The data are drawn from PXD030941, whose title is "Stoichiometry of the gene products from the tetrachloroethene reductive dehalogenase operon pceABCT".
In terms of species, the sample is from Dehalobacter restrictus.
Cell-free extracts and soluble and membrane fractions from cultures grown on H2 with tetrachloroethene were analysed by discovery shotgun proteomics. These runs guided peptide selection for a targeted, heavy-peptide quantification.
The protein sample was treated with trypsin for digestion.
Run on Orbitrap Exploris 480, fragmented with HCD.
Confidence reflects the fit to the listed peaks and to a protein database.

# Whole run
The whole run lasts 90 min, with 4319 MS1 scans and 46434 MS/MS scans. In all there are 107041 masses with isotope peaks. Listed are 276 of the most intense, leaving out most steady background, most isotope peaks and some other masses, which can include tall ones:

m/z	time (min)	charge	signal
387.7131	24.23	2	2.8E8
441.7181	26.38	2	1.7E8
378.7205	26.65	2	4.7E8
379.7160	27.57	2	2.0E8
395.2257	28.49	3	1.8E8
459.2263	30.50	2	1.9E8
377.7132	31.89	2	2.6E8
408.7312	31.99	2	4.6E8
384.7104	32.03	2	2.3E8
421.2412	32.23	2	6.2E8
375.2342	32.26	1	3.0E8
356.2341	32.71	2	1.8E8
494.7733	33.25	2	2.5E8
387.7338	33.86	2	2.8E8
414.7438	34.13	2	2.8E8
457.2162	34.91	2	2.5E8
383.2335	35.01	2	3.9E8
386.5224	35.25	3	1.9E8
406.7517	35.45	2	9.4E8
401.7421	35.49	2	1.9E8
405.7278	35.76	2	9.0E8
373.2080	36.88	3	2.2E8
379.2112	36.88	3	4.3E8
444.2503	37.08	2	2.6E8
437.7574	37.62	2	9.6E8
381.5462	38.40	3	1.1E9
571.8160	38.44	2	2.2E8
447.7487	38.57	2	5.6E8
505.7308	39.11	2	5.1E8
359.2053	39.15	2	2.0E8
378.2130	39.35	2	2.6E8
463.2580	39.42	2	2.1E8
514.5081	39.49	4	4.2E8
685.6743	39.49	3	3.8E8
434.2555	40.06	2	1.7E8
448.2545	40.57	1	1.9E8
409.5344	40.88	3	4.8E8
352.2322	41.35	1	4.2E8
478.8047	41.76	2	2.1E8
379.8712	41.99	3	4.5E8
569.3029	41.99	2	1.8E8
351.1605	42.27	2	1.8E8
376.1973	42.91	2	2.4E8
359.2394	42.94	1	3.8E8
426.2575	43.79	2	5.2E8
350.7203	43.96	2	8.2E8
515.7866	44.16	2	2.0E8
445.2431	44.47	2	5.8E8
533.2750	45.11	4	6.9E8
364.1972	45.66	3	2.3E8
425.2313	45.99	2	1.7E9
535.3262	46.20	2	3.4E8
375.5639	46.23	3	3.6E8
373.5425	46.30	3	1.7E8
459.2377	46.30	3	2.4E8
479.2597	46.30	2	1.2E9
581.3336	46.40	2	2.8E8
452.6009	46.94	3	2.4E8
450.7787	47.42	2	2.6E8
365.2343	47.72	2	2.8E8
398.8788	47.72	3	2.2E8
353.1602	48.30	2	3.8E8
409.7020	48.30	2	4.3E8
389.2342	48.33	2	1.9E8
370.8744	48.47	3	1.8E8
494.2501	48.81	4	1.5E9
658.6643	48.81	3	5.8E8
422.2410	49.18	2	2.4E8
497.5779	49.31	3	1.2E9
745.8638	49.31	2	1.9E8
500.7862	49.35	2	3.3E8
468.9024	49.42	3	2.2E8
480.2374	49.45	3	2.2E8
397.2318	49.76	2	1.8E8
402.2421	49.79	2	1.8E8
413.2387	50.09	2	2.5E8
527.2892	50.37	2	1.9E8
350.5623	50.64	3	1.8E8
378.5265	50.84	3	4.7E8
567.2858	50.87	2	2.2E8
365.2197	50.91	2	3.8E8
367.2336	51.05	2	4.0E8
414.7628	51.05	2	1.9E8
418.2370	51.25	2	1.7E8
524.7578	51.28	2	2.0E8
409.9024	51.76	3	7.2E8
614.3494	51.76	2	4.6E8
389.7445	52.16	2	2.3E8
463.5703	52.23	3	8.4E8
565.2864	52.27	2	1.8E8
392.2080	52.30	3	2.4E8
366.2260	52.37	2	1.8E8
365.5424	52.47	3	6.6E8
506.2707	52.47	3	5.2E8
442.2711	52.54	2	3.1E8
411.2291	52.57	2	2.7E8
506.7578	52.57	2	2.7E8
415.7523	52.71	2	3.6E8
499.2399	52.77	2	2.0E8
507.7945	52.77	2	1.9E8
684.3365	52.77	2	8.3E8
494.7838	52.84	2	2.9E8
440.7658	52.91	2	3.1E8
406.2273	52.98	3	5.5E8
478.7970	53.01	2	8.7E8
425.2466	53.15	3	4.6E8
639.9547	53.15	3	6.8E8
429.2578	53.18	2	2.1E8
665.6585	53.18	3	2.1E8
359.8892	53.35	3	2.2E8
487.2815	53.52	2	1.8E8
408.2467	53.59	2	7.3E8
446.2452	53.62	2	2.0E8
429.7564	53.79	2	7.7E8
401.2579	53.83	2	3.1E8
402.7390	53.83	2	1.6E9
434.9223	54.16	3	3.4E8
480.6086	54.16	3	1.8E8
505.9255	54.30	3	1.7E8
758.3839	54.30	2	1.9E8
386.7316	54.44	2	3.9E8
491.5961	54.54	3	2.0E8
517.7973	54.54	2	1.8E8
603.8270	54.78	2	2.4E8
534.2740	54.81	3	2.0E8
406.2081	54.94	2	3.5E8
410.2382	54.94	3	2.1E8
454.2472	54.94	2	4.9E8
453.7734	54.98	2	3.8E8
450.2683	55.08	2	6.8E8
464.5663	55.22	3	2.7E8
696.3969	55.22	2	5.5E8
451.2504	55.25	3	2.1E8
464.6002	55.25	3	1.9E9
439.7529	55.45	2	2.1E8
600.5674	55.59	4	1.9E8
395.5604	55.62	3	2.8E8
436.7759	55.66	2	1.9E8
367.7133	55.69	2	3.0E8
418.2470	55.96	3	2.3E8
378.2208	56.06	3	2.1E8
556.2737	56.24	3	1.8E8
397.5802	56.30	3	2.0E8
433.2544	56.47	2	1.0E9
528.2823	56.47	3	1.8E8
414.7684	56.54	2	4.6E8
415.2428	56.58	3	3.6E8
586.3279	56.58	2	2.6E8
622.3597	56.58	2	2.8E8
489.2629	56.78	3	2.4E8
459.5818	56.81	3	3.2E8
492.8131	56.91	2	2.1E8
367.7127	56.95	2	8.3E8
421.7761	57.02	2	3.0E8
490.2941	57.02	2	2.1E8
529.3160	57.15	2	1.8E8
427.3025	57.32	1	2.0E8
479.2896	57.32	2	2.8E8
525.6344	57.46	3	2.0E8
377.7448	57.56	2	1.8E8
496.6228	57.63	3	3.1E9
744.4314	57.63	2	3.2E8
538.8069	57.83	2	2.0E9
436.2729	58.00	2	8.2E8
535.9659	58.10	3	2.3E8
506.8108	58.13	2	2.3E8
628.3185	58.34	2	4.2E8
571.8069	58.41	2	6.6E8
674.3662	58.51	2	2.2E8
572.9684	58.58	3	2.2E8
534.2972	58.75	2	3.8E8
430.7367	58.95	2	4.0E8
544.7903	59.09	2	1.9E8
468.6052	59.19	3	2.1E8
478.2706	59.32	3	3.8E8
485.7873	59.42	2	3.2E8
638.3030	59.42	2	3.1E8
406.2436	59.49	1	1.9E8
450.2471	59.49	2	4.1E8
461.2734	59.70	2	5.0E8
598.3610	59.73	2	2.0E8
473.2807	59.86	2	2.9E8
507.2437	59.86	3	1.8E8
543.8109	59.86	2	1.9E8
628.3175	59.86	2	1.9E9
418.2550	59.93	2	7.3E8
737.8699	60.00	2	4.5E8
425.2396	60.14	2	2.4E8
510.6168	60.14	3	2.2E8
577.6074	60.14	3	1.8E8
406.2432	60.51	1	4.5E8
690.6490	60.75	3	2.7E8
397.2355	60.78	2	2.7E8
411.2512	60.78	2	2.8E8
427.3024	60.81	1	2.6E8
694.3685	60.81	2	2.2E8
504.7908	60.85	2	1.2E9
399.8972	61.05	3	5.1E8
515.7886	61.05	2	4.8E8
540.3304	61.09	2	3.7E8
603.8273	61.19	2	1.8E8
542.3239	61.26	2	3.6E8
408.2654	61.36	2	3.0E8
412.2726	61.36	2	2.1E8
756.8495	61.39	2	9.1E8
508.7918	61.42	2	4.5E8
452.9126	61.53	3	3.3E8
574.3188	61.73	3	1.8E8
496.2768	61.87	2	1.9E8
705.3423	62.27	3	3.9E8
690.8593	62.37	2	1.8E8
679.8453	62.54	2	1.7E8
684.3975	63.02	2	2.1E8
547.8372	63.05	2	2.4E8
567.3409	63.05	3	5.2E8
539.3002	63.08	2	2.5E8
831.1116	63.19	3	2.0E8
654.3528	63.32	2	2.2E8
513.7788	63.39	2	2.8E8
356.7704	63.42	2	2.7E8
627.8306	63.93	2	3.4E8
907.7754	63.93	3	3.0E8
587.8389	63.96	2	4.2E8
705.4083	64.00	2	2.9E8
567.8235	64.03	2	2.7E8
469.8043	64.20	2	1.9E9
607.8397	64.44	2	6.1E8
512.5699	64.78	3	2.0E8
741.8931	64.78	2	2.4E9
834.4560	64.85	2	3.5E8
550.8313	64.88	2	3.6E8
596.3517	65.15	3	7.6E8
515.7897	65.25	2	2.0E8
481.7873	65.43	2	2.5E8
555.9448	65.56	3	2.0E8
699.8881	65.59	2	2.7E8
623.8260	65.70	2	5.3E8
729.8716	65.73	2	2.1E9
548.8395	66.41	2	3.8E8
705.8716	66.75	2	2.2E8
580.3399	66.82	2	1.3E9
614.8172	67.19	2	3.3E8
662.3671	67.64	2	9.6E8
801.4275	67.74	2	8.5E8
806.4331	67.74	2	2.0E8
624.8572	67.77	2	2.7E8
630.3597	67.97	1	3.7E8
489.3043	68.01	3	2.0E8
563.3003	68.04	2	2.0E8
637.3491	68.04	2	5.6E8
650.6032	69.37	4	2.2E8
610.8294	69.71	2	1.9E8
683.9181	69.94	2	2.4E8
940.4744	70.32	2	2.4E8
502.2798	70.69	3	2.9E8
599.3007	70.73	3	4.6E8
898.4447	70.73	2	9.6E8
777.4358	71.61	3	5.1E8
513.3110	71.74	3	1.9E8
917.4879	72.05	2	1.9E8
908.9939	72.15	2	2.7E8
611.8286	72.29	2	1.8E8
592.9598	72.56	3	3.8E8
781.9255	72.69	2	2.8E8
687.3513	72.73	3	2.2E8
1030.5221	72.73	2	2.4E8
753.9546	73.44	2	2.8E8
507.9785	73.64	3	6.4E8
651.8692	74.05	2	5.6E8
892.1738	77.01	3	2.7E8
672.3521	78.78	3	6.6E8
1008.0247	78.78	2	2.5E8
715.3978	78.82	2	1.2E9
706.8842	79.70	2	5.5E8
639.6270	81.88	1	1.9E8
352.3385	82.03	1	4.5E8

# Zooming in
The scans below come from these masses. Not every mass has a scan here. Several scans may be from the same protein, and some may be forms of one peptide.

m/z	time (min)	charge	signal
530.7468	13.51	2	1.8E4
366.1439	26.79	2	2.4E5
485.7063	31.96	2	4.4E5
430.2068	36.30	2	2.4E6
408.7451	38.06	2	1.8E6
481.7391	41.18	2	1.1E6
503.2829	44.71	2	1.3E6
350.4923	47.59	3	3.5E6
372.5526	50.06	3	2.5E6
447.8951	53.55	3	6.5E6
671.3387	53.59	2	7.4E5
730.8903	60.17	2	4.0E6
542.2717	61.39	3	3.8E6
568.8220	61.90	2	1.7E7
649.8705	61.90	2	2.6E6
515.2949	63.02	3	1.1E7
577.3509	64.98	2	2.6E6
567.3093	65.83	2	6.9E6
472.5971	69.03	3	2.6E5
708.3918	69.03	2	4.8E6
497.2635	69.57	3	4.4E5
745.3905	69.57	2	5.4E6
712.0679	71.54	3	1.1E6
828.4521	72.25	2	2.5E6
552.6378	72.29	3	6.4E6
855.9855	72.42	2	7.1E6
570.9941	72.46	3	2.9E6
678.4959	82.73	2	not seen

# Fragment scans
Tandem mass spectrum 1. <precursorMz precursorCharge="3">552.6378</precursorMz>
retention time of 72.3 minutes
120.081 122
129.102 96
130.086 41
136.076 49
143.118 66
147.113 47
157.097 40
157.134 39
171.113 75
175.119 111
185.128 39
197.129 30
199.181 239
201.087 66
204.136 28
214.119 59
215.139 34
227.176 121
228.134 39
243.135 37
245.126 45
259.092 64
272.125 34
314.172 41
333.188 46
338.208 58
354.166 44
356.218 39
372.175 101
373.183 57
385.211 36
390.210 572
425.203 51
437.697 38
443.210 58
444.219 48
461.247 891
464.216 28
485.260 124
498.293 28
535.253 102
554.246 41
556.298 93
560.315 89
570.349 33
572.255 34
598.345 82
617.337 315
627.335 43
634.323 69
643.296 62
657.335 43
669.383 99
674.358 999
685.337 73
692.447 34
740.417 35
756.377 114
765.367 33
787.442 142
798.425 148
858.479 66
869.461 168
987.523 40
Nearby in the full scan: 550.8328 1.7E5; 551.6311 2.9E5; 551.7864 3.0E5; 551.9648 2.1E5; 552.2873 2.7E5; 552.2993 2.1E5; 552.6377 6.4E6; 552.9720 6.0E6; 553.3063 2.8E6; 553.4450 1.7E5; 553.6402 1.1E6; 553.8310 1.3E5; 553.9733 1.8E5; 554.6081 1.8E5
Assigned peaks:
- y1 +R, 175.119
- y3 +AS, 333.188
- y4 +G, 390.210
- y5 +A, 461.247
- y6 +V, 560.315
- y7 +G, 617.337
- y8 +G, 674.358
- y9 +L, 787.442
- y10 +A, 858.479
- y11 +E, 987.523
- b2 +LI, 227.176
- b3 +E, 356.218
- b4 +E, 485.260
- b5 +L, 598.345
- b6 +A, 669.383
- b7 +E, 798.425
- b8 +A, 869.461
- y2-NH3, 245.126
- y4-NH3, 373.183
- y5-NH3, 444.219
- y8-NH3, 657.335
- b3-H2O, 338.208
- a2, 199.181
- a5, 570.349
- int. GV-CO, 129.102
- int. LG-CO, 143.118
- int. GV, 157.097
- int. LA-CO, 157.134
- int. LG, 171.113
- int. LA, 185.128
- int. AE, 201.087
- int. GGV, 214.119
- int. IE-CO, 215.139
- int. LGG, 228.134
- int. IE, 243.135
- int. EE, 259.092
- int. AEA, 272.125
- int. ELA, 314.172
- int. IEE-H2O, 354.166
- int. IEE, 372.175
- int. LAEA, 385.211
- int. EELA, 443.210
Best match: LIEELAEALGGVAGASR
Reliability: secure
Next best: none in contention
Source protein: 4Fe-4S dicluster domain-containing protein (GQ588_09500, A0A857DHM4)

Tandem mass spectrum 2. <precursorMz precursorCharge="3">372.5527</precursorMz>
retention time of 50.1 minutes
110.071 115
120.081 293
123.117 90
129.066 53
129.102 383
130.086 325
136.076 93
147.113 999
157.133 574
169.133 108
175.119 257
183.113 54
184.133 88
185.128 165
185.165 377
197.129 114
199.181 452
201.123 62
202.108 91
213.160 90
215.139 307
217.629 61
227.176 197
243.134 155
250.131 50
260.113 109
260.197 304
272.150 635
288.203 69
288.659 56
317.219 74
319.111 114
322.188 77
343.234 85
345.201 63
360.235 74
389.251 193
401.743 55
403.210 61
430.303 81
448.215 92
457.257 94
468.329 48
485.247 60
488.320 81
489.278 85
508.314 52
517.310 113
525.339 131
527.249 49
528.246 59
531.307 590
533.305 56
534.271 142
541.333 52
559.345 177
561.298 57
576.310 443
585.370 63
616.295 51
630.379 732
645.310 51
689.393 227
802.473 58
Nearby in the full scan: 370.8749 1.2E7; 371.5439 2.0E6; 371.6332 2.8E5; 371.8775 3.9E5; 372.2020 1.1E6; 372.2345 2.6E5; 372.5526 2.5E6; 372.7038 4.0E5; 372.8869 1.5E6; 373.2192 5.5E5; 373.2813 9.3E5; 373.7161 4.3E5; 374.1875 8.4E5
Assigned peaks:
- y1 +K, 147.113
- y3 +GR, 360.235
- y4 +E, 489.278
- y5 +S, 576.310
- y5++, 288.659
- y6 +L, 689.393
- y6++, 345.201
- y7 +L, 802.473
- y7++, 401.743
- b2 +AL, 185.128
- y1-H2O, 129.102
- y1-NH3, 130.086
- y8-H2O++, 457.257
- a2, 157.133
Best match: ALELLSEGRK
Reliability: secure
Next best: none in contention
Source protein: 4Fe-4S dicluster domain-containing protein (GQ588_09500, A0A857DHM4)

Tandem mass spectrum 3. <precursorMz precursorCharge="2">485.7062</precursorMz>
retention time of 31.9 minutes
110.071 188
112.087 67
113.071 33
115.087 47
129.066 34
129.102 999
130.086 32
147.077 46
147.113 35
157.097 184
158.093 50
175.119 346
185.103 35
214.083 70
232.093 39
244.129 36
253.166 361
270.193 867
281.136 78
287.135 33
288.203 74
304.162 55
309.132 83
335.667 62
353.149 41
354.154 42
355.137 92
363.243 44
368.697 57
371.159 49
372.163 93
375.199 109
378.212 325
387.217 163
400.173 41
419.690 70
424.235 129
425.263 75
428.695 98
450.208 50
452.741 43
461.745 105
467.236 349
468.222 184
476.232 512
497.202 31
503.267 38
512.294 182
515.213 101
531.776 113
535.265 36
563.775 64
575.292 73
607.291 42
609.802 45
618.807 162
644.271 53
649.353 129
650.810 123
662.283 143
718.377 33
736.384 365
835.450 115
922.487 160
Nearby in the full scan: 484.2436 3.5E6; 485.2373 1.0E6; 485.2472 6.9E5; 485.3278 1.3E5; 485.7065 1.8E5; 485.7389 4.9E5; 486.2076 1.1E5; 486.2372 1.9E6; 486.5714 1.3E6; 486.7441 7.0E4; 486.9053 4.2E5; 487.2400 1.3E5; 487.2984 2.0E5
Assigned peaks: none
Best match: no confident match
Some peaks fit a peptide that may have been co-isolated: GVSSGM(ox)SVSHSHIR (3+, m/z 486.24): b2 157.097, y1 175.119, b3 244.129, y2 288.203, y3 425.263, y4 512.294, y5 649.353, y6 736.384, y7 835.450, y8 922.487

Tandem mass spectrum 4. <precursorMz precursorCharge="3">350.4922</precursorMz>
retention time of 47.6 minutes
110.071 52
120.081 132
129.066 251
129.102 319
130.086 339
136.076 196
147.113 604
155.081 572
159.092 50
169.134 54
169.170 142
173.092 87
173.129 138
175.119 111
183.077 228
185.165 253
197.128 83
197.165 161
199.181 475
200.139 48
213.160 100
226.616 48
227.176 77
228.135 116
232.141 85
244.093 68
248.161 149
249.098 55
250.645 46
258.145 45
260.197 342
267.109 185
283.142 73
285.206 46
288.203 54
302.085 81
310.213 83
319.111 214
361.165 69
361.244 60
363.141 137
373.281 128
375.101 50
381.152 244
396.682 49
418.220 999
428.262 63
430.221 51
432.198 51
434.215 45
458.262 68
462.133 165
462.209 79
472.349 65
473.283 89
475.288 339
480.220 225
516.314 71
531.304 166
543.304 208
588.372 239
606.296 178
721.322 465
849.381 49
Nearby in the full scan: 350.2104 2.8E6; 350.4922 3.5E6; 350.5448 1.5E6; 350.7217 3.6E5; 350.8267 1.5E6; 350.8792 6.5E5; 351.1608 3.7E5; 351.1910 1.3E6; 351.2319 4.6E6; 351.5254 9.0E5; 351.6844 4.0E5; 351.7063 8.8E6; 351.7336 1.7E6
Assigned peaks: none
Best match: unassigned

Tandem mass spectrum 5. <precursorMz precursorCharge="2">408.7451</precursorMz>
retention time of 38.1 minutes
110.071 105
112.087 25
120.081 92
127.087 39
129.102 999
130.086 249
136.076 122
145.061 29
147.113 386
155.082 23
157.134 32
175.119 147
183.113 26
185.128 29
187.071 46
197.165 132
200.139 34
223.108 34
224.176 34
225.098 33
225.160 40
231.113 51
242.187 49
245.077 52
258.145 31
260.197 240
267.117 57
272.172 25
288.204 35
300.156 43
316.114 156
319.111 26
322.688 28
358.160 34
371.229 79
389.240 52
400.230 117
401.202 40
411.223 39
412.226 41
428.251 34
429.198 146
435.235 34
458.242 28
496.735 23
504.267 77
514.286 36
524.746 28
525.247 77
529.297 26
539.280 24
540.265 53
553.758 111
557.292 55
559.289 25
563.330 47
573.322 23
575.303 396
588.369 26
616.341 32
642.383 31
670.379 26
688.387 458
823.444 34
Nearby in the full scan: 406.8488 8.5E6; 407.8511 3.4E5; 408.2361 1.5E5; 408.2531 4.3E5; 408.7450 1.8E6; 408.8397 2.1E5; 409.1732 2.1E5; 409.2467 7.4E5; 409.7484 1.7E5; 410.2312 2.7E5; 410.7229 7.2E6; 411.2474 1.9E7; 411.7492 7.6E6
Assigned peaks:
- y1 +K, 147.113
- y2 +L, 260.197
- y3 +E, 389.240
- y4 +D, 504.267
- y5 +A, 575.303
- y6 +L, 688.387
- b2 +KL, 242.187
- b4 +AD, 428.251
- b5 +E, 557.292
- b6 +L, 670.379
- y1-H2O, 129.102
- y1-NH3, 130.086
- y3-H2O, 371.229
- b2-H2O, 224.176
- b2-NH3, 225.160
- b4-NH3, 411.223
- b5-H2O, 539.280
- b5-NH3, 540.265
- a5, 529.297
- a6, 642.383
- parent-NH3++, 400.230
- int. LA-CO, 157.134
- int. LA, 185.128
- int. AD, 187.071
- int. DE, 245.077
- int. LAD, 300.156
- int. ADE, 316.114
- int. DEL, 358.160
- int. LADE, 429.198
Best match: KLADELK
Reliability: secure
Next best: none in contention
Source protein: 4Fe-4S dicluster domain-containing protein (GQ588_09500, A0A857DHM4)

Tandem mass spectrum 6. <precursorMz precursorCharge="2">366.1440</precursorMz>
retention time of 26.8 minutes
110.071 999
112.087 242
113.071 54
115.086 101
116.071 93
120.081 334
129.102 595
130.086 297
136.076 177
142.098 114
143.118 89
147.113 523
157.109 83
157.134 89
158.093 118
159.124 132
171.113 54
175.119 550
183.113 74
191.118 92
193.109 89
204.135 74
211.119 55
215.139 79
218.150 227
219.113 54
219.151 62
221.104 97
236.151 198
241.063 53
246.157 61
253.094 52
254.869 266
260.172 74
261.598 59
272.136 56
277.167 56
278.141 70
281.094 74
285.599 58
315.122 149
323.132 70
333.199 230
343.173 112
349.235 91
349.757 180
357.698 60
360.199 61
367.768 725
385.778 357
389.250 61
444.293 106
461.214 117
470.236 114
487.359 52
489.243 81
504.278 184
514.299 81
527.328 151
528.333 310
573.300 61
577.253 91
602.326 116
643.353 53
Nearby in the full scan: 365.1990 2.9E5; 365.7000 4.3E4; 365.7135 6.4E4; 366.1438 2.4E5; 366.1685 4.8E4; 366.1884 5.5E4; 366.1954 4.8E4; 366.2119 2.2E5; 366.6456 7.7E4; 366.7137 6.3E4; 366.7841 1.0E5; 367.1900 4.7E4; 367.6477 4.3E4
Assigned peaks: none
Best match: unassigned

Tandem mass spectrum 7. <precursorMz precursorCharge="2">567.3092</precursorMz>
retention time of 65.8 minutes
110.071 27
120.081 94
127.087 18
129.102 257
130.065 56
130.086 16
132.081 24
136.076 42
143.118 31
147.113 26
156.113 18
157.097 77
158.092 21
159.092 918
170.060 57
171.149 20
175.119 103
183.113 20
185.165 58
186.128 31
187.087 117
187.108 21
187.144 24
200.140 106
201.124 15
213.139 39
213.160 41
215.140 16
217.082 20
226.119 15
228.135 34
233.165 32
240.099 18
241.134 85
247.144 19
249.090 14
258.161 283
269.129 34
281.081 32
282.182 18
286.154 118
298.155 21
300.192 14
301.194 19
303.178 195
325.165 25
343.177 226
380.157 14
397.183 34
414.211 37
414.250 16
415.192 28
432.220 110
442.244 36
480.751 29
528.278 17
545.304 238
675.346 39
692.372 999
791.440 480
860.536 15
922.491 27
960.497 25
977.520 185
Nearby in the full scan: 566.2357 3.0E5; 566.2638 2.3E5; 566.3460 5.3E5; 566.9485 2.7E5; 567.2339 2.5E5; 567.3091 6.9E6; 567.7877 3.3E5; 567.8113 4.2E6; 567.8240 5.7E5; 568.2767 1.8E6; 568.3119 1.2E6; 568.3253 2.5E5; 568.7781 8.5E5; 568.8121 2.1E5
Assigned peaks:
- y1 +R, 175.119
- y2 +Q, 303.178
- y3 +E, 432.220
- y4 +I, 545.304
- y5 +F, 692.372
- y6 +V, 791.440
- y7 +W, 977.520
- b2 +GV, 157.097
- b3 +W, 343.177
- b4 +V, 442.244
- y1-NH3, 158.092
- y2-NH3, 286.154
- y3-H2O, 414.211
- y3-NH3, 415.192
- y4-NH3, 528.278
- y5-NH3, 675.346
- y7-NH3, 960.497
- y7-NH3++, 480.751
- b3-H2O, 325.165
- a2, 129.102
- a4, 414.250
- int. VF, 247.144
- imm. F, 120.081
- imm. W, 159.092
Best match: GVWVFIEQR
Reliability: secure
Next best: none in contention
Source protein: 4Fe-4S dicluster domain-containing protein (GQ588_09500, A0A857DHM4)

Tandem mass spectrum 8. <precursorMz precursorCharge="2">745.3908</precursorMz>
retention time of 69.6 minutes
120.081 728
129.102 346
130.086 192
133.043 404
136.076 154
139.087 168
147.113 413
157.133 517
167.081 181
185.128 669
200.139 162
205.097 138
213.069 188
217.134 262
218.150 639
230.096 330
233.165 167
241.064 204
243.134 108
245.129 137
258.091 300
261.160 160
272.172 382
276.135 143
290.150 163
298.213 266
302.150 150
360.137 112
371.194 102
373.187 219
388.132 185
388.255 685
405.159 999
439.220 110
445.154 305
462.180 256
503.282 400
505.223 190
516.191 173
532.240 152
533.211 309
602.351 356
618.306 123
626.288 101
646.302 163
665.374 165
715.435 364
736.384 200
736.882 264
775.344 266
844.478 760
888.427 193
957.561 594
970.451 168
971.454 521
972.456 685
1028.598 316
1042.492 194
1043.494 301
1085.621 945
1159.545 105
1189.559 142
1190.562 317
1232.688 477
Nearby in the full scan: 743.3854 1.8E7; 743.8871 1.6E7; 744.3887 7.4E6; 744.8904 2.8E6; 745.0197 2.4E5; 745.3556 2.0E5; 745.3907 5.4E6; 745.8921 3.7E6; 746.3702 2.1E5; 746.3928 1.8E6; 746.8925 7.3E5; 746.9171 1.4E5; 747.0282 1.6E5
Assigned peaks:
- y1 +K, 147.113
- y2 +A, 218.150
- y4 +GI, 388.255
- y5 +D, 503.282
- y6 +V, 602.351
- y7 +I, 715.435
- y8 +E, 844.478
- y9 +I, 957.561
- y10 +A, 1028.598
- y11 +G, 1085.621
- y12 +F, 1232.688
- y13++ +P, 665.374
- b2 +C(cam)P, 258.091
- b3 +F, 405.159
- b4 +G, 462.180
- b6 +AI, 646.302
- b7 +E, 775.344
- b8 +I, 888.427
- b11 +VDG, 1159.545
- y1-H2O, 129.102
- y1-NH3, 130.086
- y2-H2O, 200.139
- a1, 133.043
- a2, 230.096
- a6, 618.306
- parent-H2O++, 736.384
- parent-NH3++, 736.882
- int. AI-CO, 157.133
- int. AI, 185.128
- int. FG, 205.097
- int. PF-CO, 217.134
- int. IE, 243.134
- int. PF, 245.129
- int. FGA, 276.135
- int. PFG, 302.150
- int. GAIE, 371.194
- int. PFGA, 373.187
- imm. F, 120.081
Best match: C(cam)PFGAIEIVDGIAK
Reliability: secure
Next best: none in contention
Source protein: 4Fe-4S dicluster domain-containing protein (GQ588_09500, A0A857DHM4)

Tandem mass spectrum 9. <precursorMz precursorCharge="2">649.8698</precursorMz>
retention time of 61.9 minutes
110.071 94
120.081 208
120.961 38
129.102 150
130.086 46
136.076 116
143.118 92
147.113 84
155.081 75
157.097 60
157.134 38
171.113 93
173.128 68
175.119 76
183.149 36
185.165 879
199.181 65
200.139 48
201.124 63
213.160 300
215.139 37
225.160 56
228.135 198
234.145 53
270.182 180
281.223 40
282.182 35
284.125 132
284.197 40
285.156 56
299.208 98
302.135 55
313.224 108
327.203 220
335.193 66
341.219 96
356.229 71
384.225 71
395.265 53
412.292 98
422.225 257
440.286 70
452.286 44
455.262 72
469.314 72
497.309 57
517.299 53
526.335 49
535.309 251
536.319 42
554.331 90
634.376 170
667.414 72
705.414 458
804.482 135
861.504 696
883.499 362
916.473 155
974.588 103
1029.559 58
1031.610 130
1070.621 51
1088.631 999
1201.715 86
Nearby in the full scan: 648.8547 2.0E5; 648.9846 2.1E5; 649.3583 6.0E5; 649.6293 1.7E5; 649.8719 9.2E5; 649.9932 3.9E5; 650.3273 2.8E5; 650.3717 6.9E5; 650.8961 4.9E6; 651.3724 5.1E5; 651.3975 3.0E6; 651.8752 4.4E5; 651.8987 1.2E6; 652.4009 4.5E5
Assigned peaks:
- y1 +K, 147.113
- y5, 517.299
- y9, 916.473
- y10 +L, 1029.559
- b2 +GV, 157.097
- b3 +L, 270.182
- b5 +LG, 440.286
- y1-NH3, 130.086
- y2-H2O, 200.139
- y2-NH3, 201.124
- y3-H2O, 313.224
- a2, 129.102
- a5, 412.292
Best match: GVLLGENVADLAK
Reliability: probable
Next best: none in contention
Source protein: 4Fe-4S dicluster domain-containing protein (GQ588_09500, A0A857DHM4)

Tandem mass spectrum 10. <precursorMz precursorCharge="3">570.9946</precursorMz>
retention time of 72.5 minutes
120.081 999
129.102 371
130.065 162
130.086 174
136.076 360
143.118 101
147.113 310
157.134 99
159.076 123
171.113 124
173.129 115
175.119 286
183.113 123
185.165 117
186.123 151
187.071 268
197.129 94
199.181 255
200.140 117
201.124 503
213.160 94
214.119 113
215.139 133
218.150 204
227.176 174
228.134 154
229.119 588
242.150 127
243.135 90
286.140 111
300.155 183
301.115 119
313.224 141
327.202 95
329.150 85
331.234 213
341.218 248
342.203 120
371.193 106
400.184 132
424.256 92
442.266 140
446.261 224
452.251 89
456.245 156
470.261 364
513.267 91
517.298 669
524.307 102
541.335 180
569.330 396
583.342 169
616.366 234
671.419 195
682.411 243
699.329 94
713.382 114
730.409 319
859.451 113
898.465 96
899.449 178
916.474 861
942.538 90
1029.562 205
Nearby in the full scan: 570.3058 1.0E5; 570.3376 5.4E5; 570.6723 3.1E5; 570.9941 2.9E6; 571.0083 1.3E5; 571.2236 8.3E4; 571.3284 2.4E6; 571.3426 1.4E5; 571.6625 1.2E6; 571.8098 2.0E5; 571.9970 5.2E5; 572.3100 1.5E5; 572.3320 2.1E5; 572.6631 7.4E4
Relative to scan 9, this peptide measures about 412.24 Da heavier. The peaks in common include scan 9's y1, y5, y9 and y10. Moved by the same mass: that scan's b2 to 569.330 (b6 here), b3 to 682.411 (b7 here).
Assigned peaks:
- y1 +K, 147.113
- y2 +A, 218.150
- y3 +L, 331.234
- y4 +D, 446.261
- y5 +A, 517.298
- y6 +V, 616.366
- y7 +N, 730.409
- y8 +E, 859.451
- y9 +G, 916.474
- y10 +L, 1029.562
- b2 +VE, 229.119
- b3 +L, 342.203
- b5 +AG, 470.261
- b6 +V, 569.330
- b7 +L, 682.411
- y1-H2O, 129.102
- y1-NH3, 130.086
- y2-H2O, 200.140
- y3-H2O, 313.224
- y7-NH3, 713.382
- y9-H2O, 898.465
- y9-NH3, 899.449
- b5-H2O, 452.251
- a2, 201.124
- a5, 442.266
- a6, 541.335
- int. LG-CO, 143.118
- int. GE-CO, 159.076
- int. LG, 171.113
- int. VL-CO, 185.165
- int. NV-CO, 186.123
- int. GE, 187.071
- int. LL-CO, 199.181
- int. VL, 213.160
- int. NV, 214.119
- int. EL-CO, 215.139
- int. LL, 227.176
- int. AGV, 228.134
- int. LAG, 242.150
- int. EL, 243.135
- int. VAD, 286.140
- int. LGE, 300.155
- int. GEN, 301.115
- int. LAGV, 341.218
- int. ELAG, 371.193
- int. GENV, 400.184
Best match: VELAGVLLGENVADLAK
Reliability: secure
Next best: none in contention
Source protein: 4Fe-4S dicluster domain-containing protein (GQ588_09500, A0A857DHM4)

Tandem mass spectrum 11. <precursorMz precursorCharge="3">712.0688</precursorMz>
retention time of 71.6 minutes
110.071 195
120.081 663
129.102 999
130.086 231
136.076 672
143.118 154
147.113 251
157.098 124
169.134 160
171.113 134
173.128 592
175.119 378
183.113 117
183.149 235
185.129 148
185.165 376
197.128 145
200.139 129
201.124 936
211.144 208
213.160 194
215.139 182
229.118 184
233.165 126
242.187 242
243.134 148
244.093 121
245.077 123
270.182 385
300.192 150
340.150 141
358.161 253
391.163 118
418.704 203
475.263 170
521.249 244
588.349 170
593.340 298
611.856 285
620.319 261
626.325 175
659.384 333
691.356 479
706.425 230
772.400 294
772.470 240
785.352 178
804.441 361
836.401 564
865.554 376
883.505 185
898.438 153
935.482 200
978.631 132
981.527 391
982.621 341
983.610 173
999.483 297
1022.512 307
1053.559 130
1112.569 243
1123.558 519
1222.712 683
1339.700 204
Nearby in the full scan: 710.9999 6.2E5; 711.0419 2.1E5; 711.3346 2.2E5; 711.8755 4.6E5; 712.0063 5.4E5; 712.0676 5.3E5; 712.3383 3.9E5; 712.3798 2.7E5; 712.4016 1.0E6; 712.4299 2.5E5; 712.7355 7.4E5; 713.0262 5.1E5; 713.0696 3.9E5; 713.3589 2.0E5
Assigned peaks:
- y1 +R, 175.119
- y4 +ATQ, 475.263
- y5 +L, 588.349
- y6 +A, 659.384
- y7 +I, 772.470
- b6, 593.340
- b7 +I, 706.425
- imm. H, 110.071
Best match: HGTLALITEDTPIIALATQR
Reliability: probable
Next best: none in contention
Source protein: Glutamine--fructose-6-phosphate aminotransferase [isomerizing] (glmS, A0A857DKV0)

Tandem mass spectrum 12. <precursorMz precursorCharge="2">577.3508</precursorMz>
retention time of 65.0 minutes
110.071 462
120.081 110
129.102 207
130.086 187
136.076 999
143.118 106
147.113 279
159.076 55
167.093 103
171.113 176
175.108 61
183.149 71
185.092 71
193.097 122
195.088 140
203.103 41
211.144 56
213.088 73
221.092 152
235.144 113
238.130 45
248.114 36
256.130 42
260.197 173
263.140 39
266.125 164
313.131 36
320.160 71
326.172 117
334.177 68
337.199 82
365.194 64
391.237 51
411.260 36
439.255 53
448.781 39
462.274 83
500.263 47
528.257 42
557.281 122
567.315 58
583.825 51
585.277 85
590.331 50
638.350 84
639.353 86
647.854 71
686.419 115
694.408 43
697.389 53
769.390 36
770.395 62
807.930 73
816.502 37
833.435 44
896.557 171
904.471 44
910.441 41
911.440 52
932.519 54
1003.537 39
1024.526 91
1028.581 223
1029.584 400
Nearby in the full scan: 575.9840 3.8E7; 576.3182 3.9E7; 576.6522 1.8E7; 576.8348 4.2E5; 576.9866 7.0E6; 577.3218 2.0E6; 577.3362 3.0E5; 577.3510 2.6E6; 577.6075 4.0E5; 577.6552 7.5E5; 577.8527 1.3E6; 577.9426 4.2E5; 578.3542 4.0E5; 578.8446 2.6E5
Assigned peaks: none
Best match: not identified
Some peaks fit a peptide that may have been co-isolated: IGYVAGHPDLIQAMLK (3+, m/z 575.98): y1 147.113, b2 171.113, y2 260.197, b3 334.177, y3 391.237, y4 462.274, y5 590.331, y7 816.502, b9 910.441, y9 1028.581

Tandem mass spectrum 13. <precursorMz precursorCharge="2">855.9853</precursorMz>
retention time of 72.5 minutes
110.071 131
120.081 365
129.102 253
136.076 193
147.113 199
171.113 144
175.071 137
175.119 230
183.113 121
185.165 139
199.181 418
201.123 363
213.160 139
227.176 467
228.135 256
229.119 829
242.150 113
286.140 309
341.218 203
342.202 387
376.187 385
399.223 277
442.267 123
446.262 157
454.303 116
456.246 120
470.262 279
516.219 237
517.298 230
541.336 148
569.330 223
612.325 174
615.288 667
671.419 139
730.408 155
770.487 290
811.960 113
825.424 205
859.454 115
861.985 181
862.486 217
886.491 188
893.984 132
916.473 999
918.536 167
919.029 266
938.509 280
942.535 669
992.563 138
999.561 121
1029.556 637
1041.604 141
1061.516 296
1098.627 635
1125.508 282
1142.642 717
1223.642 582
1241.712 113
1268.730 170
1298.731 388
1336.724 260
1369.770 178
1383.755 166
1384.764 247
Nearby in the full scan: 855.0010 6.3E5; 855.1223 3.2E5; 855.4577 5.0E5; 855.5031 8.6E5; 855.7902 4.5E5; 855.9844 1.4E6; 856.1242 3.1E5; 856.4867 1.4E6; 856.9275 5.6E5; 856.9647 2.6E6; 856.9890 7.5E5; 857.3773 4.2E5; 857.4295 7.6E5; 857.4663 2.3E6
Same neutral mass as scan 10, at another charge and at about the same time. The peaks in common include that scan's b6, y1, y4, y5, y7, y8, y9 and y10.
Assigned peaks:
- y1 +K, 147.113
- y4 +DLA, 446.262
- y5 +A, 517.298
- y7 +NV, 730.408
- y8 +E, 859.454
- y9 +G, 916.473
- y10 +L, 1029.556
- y11 +L, 1142.642
- y12 +V, 1241.712
- y13 +G, 1298.731
- y14 +A, 1369.770
- b2 +VE, 229.119
- b3 +L, 342.202
- b5 +AG, 470.262
- b6 +V, 569.330
- y1-H2O, 129.102
- a2, 201.123
- a5, 442.267
- a6, 541.336
- int. AGV, 228.135
- int. LAG, 242.150
- int. VAD, 286.140
- int. LAGV, 341.218
- int. VADL, 399.223
Best match: VELAGVLLGENVADLAK
Reliability: secure
Next best: none in contention
Source protein: 4Fe-4S dicluster domain-containing protein (GQ588_09500, A0A857DHM4)

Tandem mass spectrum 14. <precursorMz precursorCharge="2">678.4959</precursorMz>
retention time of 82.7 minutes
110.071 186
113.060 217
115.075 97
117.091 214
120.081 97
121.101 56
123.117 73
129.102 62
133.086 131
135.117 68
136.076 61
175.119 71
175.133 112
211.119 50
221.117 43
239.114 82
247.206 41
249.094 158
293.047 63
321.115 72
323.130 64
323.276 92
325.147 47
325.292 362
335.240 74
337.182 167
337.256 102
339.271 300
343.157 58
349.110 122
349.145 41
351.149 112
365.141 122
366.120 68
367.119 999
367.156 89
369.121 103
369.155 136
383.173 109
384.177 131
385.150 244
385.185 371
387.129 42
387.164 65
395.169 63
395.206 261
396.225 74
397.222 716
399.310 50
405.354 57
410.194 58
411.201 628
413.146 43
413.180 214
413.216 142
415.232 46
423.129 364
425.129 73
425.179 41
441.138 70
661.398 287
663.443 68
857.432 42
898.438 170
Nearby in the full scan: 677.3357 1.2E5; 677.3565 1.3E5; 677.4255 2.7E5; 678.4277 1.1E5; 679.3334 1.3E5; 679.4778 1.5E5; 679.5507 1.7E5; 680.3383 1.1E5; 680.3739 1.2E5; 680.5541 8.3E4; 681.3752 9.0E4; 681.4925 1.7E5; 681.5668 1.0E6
Assigned peaks: none
Best match: no confident match

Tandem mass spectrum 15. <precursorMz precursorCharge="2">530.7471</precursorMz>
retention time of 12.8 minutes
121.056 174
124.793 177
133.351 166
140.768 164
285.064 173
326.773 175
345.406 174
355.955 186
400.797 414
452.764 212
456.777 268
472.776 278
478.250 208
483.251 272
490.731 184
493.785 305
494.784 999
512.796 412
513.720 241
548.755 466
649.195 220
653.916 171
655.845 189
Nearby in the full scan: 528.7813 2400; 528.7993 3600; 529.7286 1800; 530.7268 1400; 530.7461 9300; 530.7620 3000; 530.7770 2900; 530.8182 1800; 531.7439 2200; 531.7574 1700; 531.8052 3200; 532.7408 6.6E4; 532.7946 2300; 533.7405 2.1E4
Assigned peaks: none
Best match: no confident match

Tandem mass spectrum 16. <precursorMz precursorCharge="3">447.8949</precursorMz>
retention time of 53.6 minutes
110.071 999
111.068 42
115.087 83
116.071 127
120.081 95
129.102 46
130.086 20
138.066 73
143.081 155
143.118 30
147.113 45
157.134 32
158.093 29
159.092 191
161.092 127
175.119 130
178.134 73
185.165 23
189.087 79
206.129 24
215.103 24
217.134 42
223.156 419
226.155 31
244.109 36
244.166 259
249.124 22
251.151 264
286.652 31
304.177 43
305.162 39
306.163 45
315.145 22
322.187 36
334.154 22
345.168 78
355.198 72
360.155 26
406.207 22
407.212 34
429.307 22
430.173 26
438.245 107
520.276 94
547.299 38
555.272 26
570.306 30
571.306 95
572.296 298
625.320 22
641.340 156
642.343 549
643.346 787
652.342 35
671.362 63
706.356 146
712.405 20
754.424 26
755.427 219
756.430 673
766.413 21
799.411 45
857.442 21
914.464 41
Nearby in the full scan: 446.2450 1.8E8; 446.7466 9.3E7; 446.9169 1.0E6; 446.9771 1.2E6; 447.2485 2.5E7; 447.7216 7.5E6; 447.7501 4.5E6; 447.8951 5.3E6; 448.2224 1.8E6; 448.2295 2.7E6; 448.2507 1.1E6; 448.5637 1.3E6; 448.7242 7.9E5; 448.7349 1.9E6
Assigned peaks:
- y1 +R, 175.119
- y4 +PHY, 572.296
- y4++, 286.652
- y5 +V, 671.362
- y6 +W, 857.442
- y7 +G, 914.464
- b2 +AA, 143.081
- y1-NH3, 158.093
- y4-NH3, 555.272
- a2, 115.087
- int. AGW, 315.145
- int. DAGW, 430.173
- imm. H, 110.071
- imm. W, 159.092
Best match: AAVDAGWVPHYR
Reliability: secure
Next best: none in contention
Source protein: 4Fe-4S dicluster domain-containing protein (GQ588_09500, A0A857DHM4)

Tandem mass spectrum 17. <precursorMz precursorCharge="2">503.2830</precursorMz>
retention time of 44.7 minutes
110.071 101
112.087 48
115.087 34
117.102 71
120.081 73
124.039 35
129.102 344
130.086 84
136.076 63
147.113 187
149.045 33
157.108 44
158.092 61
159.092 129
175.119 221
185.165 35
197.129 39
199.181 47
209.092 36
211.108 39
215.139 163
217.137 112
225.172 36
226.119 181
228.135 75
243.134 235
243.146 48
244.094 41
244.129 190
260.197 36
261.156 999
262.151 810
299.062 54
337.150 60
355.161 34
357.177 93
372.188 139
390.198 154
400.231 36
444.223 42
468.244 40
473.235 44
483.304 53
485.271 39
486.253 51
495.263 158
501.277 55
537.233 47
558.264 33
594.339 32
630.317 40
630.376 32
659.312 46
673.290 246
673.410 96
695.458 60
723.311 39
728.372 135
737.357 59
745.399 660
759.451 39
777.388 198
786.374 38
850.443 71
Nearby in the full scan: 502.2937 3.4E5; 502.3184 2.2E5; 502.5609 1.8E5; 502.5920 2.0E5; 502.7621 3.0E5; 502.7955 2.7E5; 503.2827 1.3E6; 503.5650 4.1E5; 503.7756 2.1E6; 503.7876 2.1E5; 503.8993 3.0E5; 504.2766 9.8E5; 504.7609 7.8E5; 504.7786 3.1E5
Assigned peaks: none
Best match: unidentified

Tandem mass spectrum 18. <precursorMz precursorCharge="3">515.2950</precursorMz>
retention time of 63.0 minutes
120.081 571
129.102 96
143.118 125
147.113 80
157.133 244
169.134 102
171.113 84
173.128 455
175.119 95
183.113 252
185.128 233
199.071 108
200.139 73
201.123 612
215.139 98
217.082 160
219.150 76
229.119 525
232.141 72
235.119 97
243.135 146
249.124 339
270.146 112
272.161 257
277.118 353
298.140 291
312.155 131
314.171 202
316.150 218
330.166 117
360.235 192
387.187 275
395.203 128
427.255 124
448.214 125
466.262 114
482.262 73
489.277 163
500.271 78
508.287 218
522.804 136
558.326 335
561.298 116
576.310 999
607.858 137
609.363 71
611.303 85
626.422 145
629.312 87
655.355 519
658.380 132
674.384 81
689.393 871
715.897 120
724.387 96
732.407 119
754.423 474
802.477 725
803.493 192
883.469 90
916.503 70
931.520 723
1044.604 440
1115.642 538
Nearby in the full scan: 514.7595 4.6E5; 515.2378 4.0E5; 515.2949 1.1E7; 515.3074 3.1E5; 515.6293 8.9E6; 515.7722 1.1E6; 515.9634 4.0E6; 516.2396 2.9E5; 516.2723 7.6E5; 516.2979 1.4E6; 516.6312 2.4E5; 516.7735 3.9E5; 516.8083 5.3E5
Against scan 2, this peptide measures about 428.23 Da heavier. The peaks in common include that scan's y1, y3, y4, y5, y6 and y7.
Assigned peaks:
- y1 +K, 147.113
- y3 +GR, 360.235
- y4 +E, 489.277
- y5 +S, 576.310
- y6 +L, 689.393
- y7 +L, 802.477
- y8 +E, 931.520
- y8++, 466.262
- y9 +L, 1044.604
- y9++, 522.804
- y10 +A, 1115.642
- y10++, 558.326
- y11++ +V, 607.858
- y12++ +T, 658.380
- y13++ +D, 715.897
- b2 +ID, 229.119
- b3 +T, 330.166
- b5 +VA, 500.271
- y1-H2O, 129.102
- b3-H2O, 312.155
- b5-H2O, 482.262
- b7-H2O, 724.387
- a2, 201.123
- int. VA-CO, 143.118
- int. AL-CO, 157.133
- int. VA, 171.113
- int. AL, 185.128
- int. DT-H2O, 199.071
- int. LE-CO, 215.139
- int. DT, 217.082
- int. LE, 243.135
- int. TVA, 272.161
- int. DTV-H2O, 298.140
- int. ALE, 314.171
- int. DTV, 316.150
- int. DTVA, 387.187
- int. ALEL, 427.255
Best match: IDTVALELLSEGRK
Reliability: secure
Next best: none in contention
Source protein: 4Fe-4S dicluster domain-containing protein (GQ588_09500, A0A857DHM4)
Looks chimeric with: FEVFIYGR (2+, m/z 515.77): y1 175.119, y2 232.141, b2 277.118, y3 395.203, y4 508.287, y5 655.355, y6 754.423, y7 883.469

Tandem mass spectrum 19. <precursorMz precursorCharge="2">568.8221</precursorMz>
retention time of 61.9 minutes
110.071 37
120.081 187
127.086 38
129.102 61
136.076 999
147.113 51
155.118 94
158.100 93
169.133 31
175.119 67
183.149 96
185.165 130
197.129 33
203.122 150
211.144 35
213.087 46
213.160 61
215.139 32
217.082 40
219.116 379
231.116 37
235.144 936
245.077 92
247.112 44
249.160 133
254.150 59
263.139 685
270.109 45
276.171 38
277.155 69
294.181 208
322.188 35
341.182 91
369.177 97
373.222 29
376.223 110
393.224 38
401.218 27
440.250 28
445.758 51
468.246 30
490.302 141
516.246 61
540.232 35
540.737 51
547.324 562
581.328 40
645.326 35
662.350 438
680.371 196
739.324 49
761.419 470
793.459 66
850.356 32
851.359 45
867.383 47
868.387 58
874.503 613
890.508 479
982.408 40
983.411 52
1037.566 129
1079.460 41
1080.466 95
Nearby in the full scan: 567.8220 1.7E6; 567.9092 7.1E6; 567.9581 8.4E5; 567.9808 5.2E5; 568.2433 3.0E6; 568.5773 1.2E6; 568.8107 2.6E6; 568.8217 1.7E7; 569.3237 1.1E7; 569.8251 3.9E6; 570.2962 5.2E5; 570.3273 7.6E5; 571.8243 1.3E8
Assigned peaks:
- y1 +K, 147.113
- y2 +F, 294.181
- y4 +PV, 490.302
- y5 +G, 547.324
- y6 +D, 662.350
- y7 +V, 761.419
- y8 +L, 874.503
- y9 +Y, 1037.566
- b2 +VY, 263.139
- b3 +L, 376.223
- y1-H2O, 129.102
- y2-H2O, 276.171
- y2-NH3, 277.155
- y6-NH3, 645.326
- a2, 235.144
- int. PV-CO, 169.133
- int. LV-CO, 185.165
- int. PV, 197.129
- int. LV, 213.160
- int. GPV, 254.150
- int. DGP, 270.109
- int. VDGP, 369.177
- int. GPVF, 401.218
- imm. F, 120.081
- imm. Y, 136.076
Best match: VYLVDGPVFK
Reliability: secure
Next best: none in contention
Source protein: 4Fe-4S dicluster domain-containing protein (GQ588_09500, A0A857DHM4)

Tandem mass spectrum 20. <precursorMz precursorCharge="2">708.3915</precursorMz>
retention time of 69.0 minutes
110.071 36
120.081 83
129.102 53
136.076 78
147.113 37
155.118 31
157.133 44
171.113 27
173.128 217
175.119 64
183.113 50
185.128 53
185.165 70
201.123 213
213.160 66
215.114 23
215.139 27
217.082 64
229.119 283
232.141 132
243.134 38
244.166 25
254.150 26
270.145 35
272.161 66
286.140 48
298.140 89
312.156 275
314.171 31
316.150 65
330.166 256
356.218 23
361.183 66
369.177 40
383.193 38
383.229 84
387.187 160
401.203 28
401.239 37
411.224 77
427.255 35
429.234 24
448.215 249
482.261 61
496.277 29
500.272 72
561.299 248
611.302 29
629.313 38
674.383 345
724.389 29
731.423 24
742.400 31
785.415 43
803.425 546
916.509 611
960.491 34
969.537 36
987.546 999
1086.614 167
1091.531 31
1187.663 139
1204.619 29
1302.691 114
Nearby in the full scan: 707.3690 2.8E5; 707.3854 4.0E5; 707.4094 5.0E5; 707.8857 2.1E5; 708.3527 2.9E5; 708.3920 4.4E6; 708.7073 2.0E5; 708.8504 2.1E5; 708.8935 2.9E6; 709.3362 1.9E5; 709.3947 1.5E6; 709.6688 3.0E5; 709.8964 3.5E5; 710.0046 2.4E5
Relative to scan 18, the neutral mass is about 128.09 Da lighter. The peaks in common include that scan's b2, b3 and b5. Moved by the same mass: scan 18's y3 to 232.141 (y2 here), y4 to 361.183 (y3 here), y5 to 448.215 (y4 here), y6 to 561.299 (y5 here), y7 to 674.383 (y6 here).
Assigned peaks:
- y1 +R, 175.119
- y2 +G, 232.141
- y3 +E, 361.183
- y4 +S, 448.215
- y5 +L, 561.299
- y6 +L, 674.383
- y7 +E, 803.425
- y8 +L, 916.509
- y9 +A, 987.546
- y10 +V, 1086.614
- y11 +T, 1187.663
- y12 +D, 1302.691
- b2 +ID, 229.119
- b3 +T, 330.166
- b4 +V, 429.234
- b5 +A, 500.272
- b7 +LE, 742.400
- y2-NH3, 215.114
- y7-H2O, 785.415
- y9-H2O, 969.537
- b3-H2O, 312.156
- b4-H2O, 411.224
- b5-H2O, 482.261
- b7-H2O, 724.389
- a2, 201.123
- a4, 401.239
- int. AL-CO, 157.133
- int. VA, 171.113
- int. AL, 185.128
- int. LE-CO, 215.139
- int. DT, 217.082
- int. LE, 243.134
- int. TVA-H2O, 254.150
- int. TVA, 272.161
- int. DTV-H2O, 298.140
- int. ALE, 314.171
- int. DTV, 316.150
- int. LEL, 356.218
- int. DTVA, 387.187
- int. ALEL, 427.255
Best match: IDTVALELLSEGR
Reliability: secure
Next best: none in contention
Source protein: 4Fe-4S dicluster domain-containing protein (GQ588_09500, A0A857DHM4)

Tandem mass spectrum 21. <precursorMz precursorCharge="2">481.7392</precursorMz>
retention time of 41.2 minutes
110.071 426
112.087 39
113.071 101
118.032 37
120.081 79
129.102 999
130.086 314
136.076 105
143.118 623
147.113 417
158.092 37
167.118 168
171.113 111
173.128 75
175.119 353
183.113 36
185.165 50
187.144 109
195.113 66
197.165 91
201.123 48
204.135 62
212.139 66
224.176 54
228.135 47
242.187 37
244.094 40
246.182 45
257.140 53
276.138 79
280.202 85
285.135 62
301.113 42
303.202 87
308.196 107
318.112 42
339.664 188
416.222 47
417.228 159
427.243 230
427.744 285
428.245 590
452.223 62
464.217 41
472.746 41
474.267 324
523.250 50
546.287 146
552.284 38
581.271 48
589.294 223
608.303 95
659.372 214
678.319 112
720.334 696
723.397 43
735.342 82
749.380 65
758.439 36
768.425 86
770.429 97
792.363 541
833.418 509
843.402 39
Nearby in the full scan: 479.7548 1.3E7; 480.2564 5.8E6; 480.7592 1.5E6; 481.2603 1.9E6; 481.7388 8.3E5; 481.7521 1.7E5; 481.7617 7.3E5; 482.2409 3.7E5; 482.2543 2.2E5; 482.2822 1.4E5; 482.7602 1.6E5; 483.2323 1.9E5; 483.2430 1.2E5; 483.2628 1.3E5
Assigned peaks:
- y1 +R, 175.119
- y3 +NY, 452.223
- y4 +E, 581.271
- y5 +P, 678.319
- y5++, 339.664
- y6 +G, 735.342
- y7 +G, 792.363
- b2 +GI, 171.113
- b3 +G, 228.135
- y1-NH3, 158.092
- a2, 143.118
- imm. R-NH3, 112.087
- imm. Y, 136.076
Best match: GIGGPENYR
Reliability: secure
Next best: none in contention
Source protein: 4Fe-4S dicluster domain-containing protein (GQ588_09500, A0A857DHM4)
Looks chimeric with: KLMDAVER (2+, m/z 481.26): b2 242.187, y4 474.267, y5 589.294, y6 720.334, y7 833.418

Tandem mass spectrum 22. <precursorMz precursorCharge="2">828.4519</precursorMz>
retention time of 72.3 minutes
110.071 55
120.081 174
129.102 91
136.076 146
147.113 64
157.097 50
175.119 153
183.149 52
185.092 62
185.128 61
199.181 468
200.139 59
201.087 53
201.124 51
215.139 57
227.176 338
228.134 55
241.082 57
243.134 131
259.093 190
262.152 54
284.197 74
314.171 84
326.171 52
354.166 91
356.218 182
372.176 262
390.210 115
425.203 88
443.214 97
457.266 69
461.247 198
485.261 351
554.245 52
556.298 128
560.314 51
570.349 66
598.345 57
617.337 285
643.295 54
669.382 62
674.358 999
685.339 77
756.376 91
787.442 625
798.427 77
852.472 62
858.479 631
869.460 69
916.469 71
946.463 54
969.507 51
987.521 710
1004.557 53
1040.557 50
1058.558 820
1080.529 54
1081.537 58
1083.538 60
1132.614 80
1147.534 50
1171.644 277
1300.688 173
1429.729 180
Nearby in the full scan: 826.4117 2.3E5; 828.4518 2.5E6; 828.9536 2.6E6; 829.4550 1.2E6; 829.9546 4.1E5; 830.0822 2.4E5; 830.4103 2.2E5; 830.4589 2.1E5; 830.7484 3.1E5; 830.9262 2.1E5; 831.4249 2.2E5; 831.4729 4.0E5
Same neutral mass as scan 1, at another charge and at about the same time. The peaks in common include that scan's y4, y5, y6, y7, y8, y9, y10 and y11.
Assigned peaks:
- y1 +R, 175.119
- y2 +S, 262.152
- y4 +GA, 390.210
- y5 +A, 461.247
- y6 +V, 560.314
- y7 +G, 617.337
- y8 +G, 674.358
- y9 +L, 787.442
- y10 +A, 858.479
- y11 +E, 987.521
- y12 +A, 1058.558
- y13 +L, 1171.644
- y14 +E, 1300.688
- y15 +E, 1429.729
- b2 +LI, 227.176
- b3 +E, 356.218
- b4 +E, 485.261
- b5 +L, 598.345
- b6 +A, 669.382
- b7 +E, 798.427
- b8 +A, 869.460
- y11-H2O, 969.507
- y12-H2O, 1040.557
- a2, 199.181
- a4, 457.266
- a5, 570.349
- int. GV-CO, 129.102
- int. GV, 157.097
- int. LA, 185.128
- int. AE, 201.087
- int. IE-CO, 215.139
- int. LGG, 228.134
- int. EE-H2O, 241.082
- int. IE, 243.134
- int. EE, 259.093
- int. ELA, 314.171
- int. IEE-H2O, 354.166
- int. IEE, 372.176
- int. EELA, 443.214
Best match: LIEELAEALGGVAGASR
Reliability: secure
Next best: none in contention
Source protein: 4Fe-4S dicluster domain-containing protein (GQ588_09500, A0A857DHM4)

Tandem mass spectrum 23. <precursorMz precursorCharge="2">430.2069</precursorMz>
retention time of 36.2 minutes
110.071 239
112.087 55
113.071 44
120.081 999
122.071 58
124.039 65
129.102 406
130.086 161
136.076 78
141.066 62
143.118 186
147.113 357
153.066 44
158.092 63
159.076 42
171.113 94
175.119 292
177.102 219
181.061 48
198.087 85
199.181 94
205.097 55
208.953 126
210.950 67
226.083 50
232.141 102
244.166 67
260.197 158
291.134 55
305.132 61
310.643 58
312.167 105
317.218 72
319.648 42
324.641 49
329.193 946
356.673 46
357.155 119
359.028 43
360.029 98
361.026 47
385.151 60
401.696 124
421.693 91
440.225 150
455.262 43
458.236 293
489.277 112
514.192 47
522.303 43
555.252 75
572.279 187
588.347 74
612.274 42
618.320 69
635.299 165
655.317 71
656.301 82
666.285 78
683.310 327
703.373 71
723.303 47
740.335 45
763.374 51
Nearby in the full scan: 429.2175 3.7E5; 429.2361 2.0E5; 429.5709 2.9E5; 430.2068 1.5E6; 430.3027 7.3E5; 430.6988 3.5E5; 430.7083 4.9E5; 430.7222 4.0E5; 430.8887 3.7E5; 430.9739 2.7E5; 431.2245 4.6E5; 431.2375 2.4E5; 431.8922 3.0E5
Assigned peaks: none
Best match: no peptide assigned

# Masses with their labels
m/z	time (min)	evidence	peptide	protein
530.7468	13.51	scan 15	unlabelled	-
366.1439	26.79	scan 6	unlabelled	-
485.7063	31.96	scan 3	unlabelled	-
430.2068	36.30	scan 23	unlabelled	-
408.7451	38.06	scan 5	KLADELK	4Fe-4S dicluster domain-containing protein (A0A857DHM4)
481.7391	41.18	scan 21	GIGGPENYR	4Fe-4S dicluster domain-containing protein (A0A857DHM4)
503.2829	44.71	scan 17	unlabelled	-
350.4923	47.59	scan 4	unlabelled	-
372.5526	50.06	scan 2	ALELLSEGRK	4Fe-4S dicluster domain-containing protein (A0A857DHM4)
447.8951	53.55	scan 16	AAVDAGWVPHYR	4Fe-4S dicluster domain-containing protein (A0A857DHM4)
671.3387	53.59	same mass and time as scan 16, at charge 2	AAVDAGWVPHYR	4Fe-4S dicluster domain-containing protein (A0A857DHM4)
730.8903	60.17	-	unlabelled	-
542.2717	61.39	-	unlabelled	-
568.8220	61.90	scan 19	VYLVDGPVFK	4Fe-4S dicluster domain-containing protein (A0A857DHM4)
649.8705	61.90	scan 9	GVLLGENVADLAK	4Fe-4S dicluster domain-containing protein (A0A857DHM4)
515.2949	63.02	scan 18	IDTVALELLSEGRK	4Fe-4S dicluster domain-containing protein (A0A857DHM4)
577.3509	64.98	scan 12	unlabelled	-
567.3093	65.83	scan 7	GVWVFIEQR	4Fe-4S dicluster domain-containing protein (A0A857DHM4)
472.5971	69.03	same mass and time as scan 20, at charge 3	IDTVALELLSEGR	4Fe-4S dicluster domain-containing protein (A0A857DHM4)
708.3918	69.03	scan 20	IDTVALELLSEGR	4Fe-4S dicluster domain-containing protein (A0A857DHM4)
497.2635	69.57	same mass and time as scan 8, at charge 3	C(cam)PFGAIEIVDGIAK	4Fe-4S dicluster domain-containing protein (A0A857DHM4)
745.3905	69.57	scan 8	C(cam)PFGAIEIVDGIAK	4Fe-4S dicluster domain-containing protein (A0A857DHM4)
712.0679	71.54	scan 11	HGTLALITEDTPIIALATQR	glmS
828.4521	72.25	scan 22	LIEELAEALGGVAGASR	4Fe-4S dicluster domain-containing protein (A0A857DHM4)
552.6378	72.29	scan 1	LIEELAEALGGVAGASR	4Fe-4S dicluster domain-containing protein (A0A857DHM4)
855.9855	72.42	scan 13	VELAGVLLGENVADLAK	4Fe-4S dicluster domain-containing protein (A0A857DHM4)
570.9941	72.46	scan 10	VELAGVLLGENVADLAK	4Fe-4S dicluster domain-containing protein (A0A857DHM4)
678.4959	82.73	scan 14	unlabelled	-

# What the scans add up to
- Scans 1, 2, 5, 7, 8, 9, 10, 13, 16, 18, 19, 20, 21 and 22: 12 peptides of 4Fe-4S dicluster domain-containing protein (GQ588_09500, A0A857DHM4). These scans cover residues 20-33, 71-79, 83-119, 129-138 and 286-323 of its 398 residues.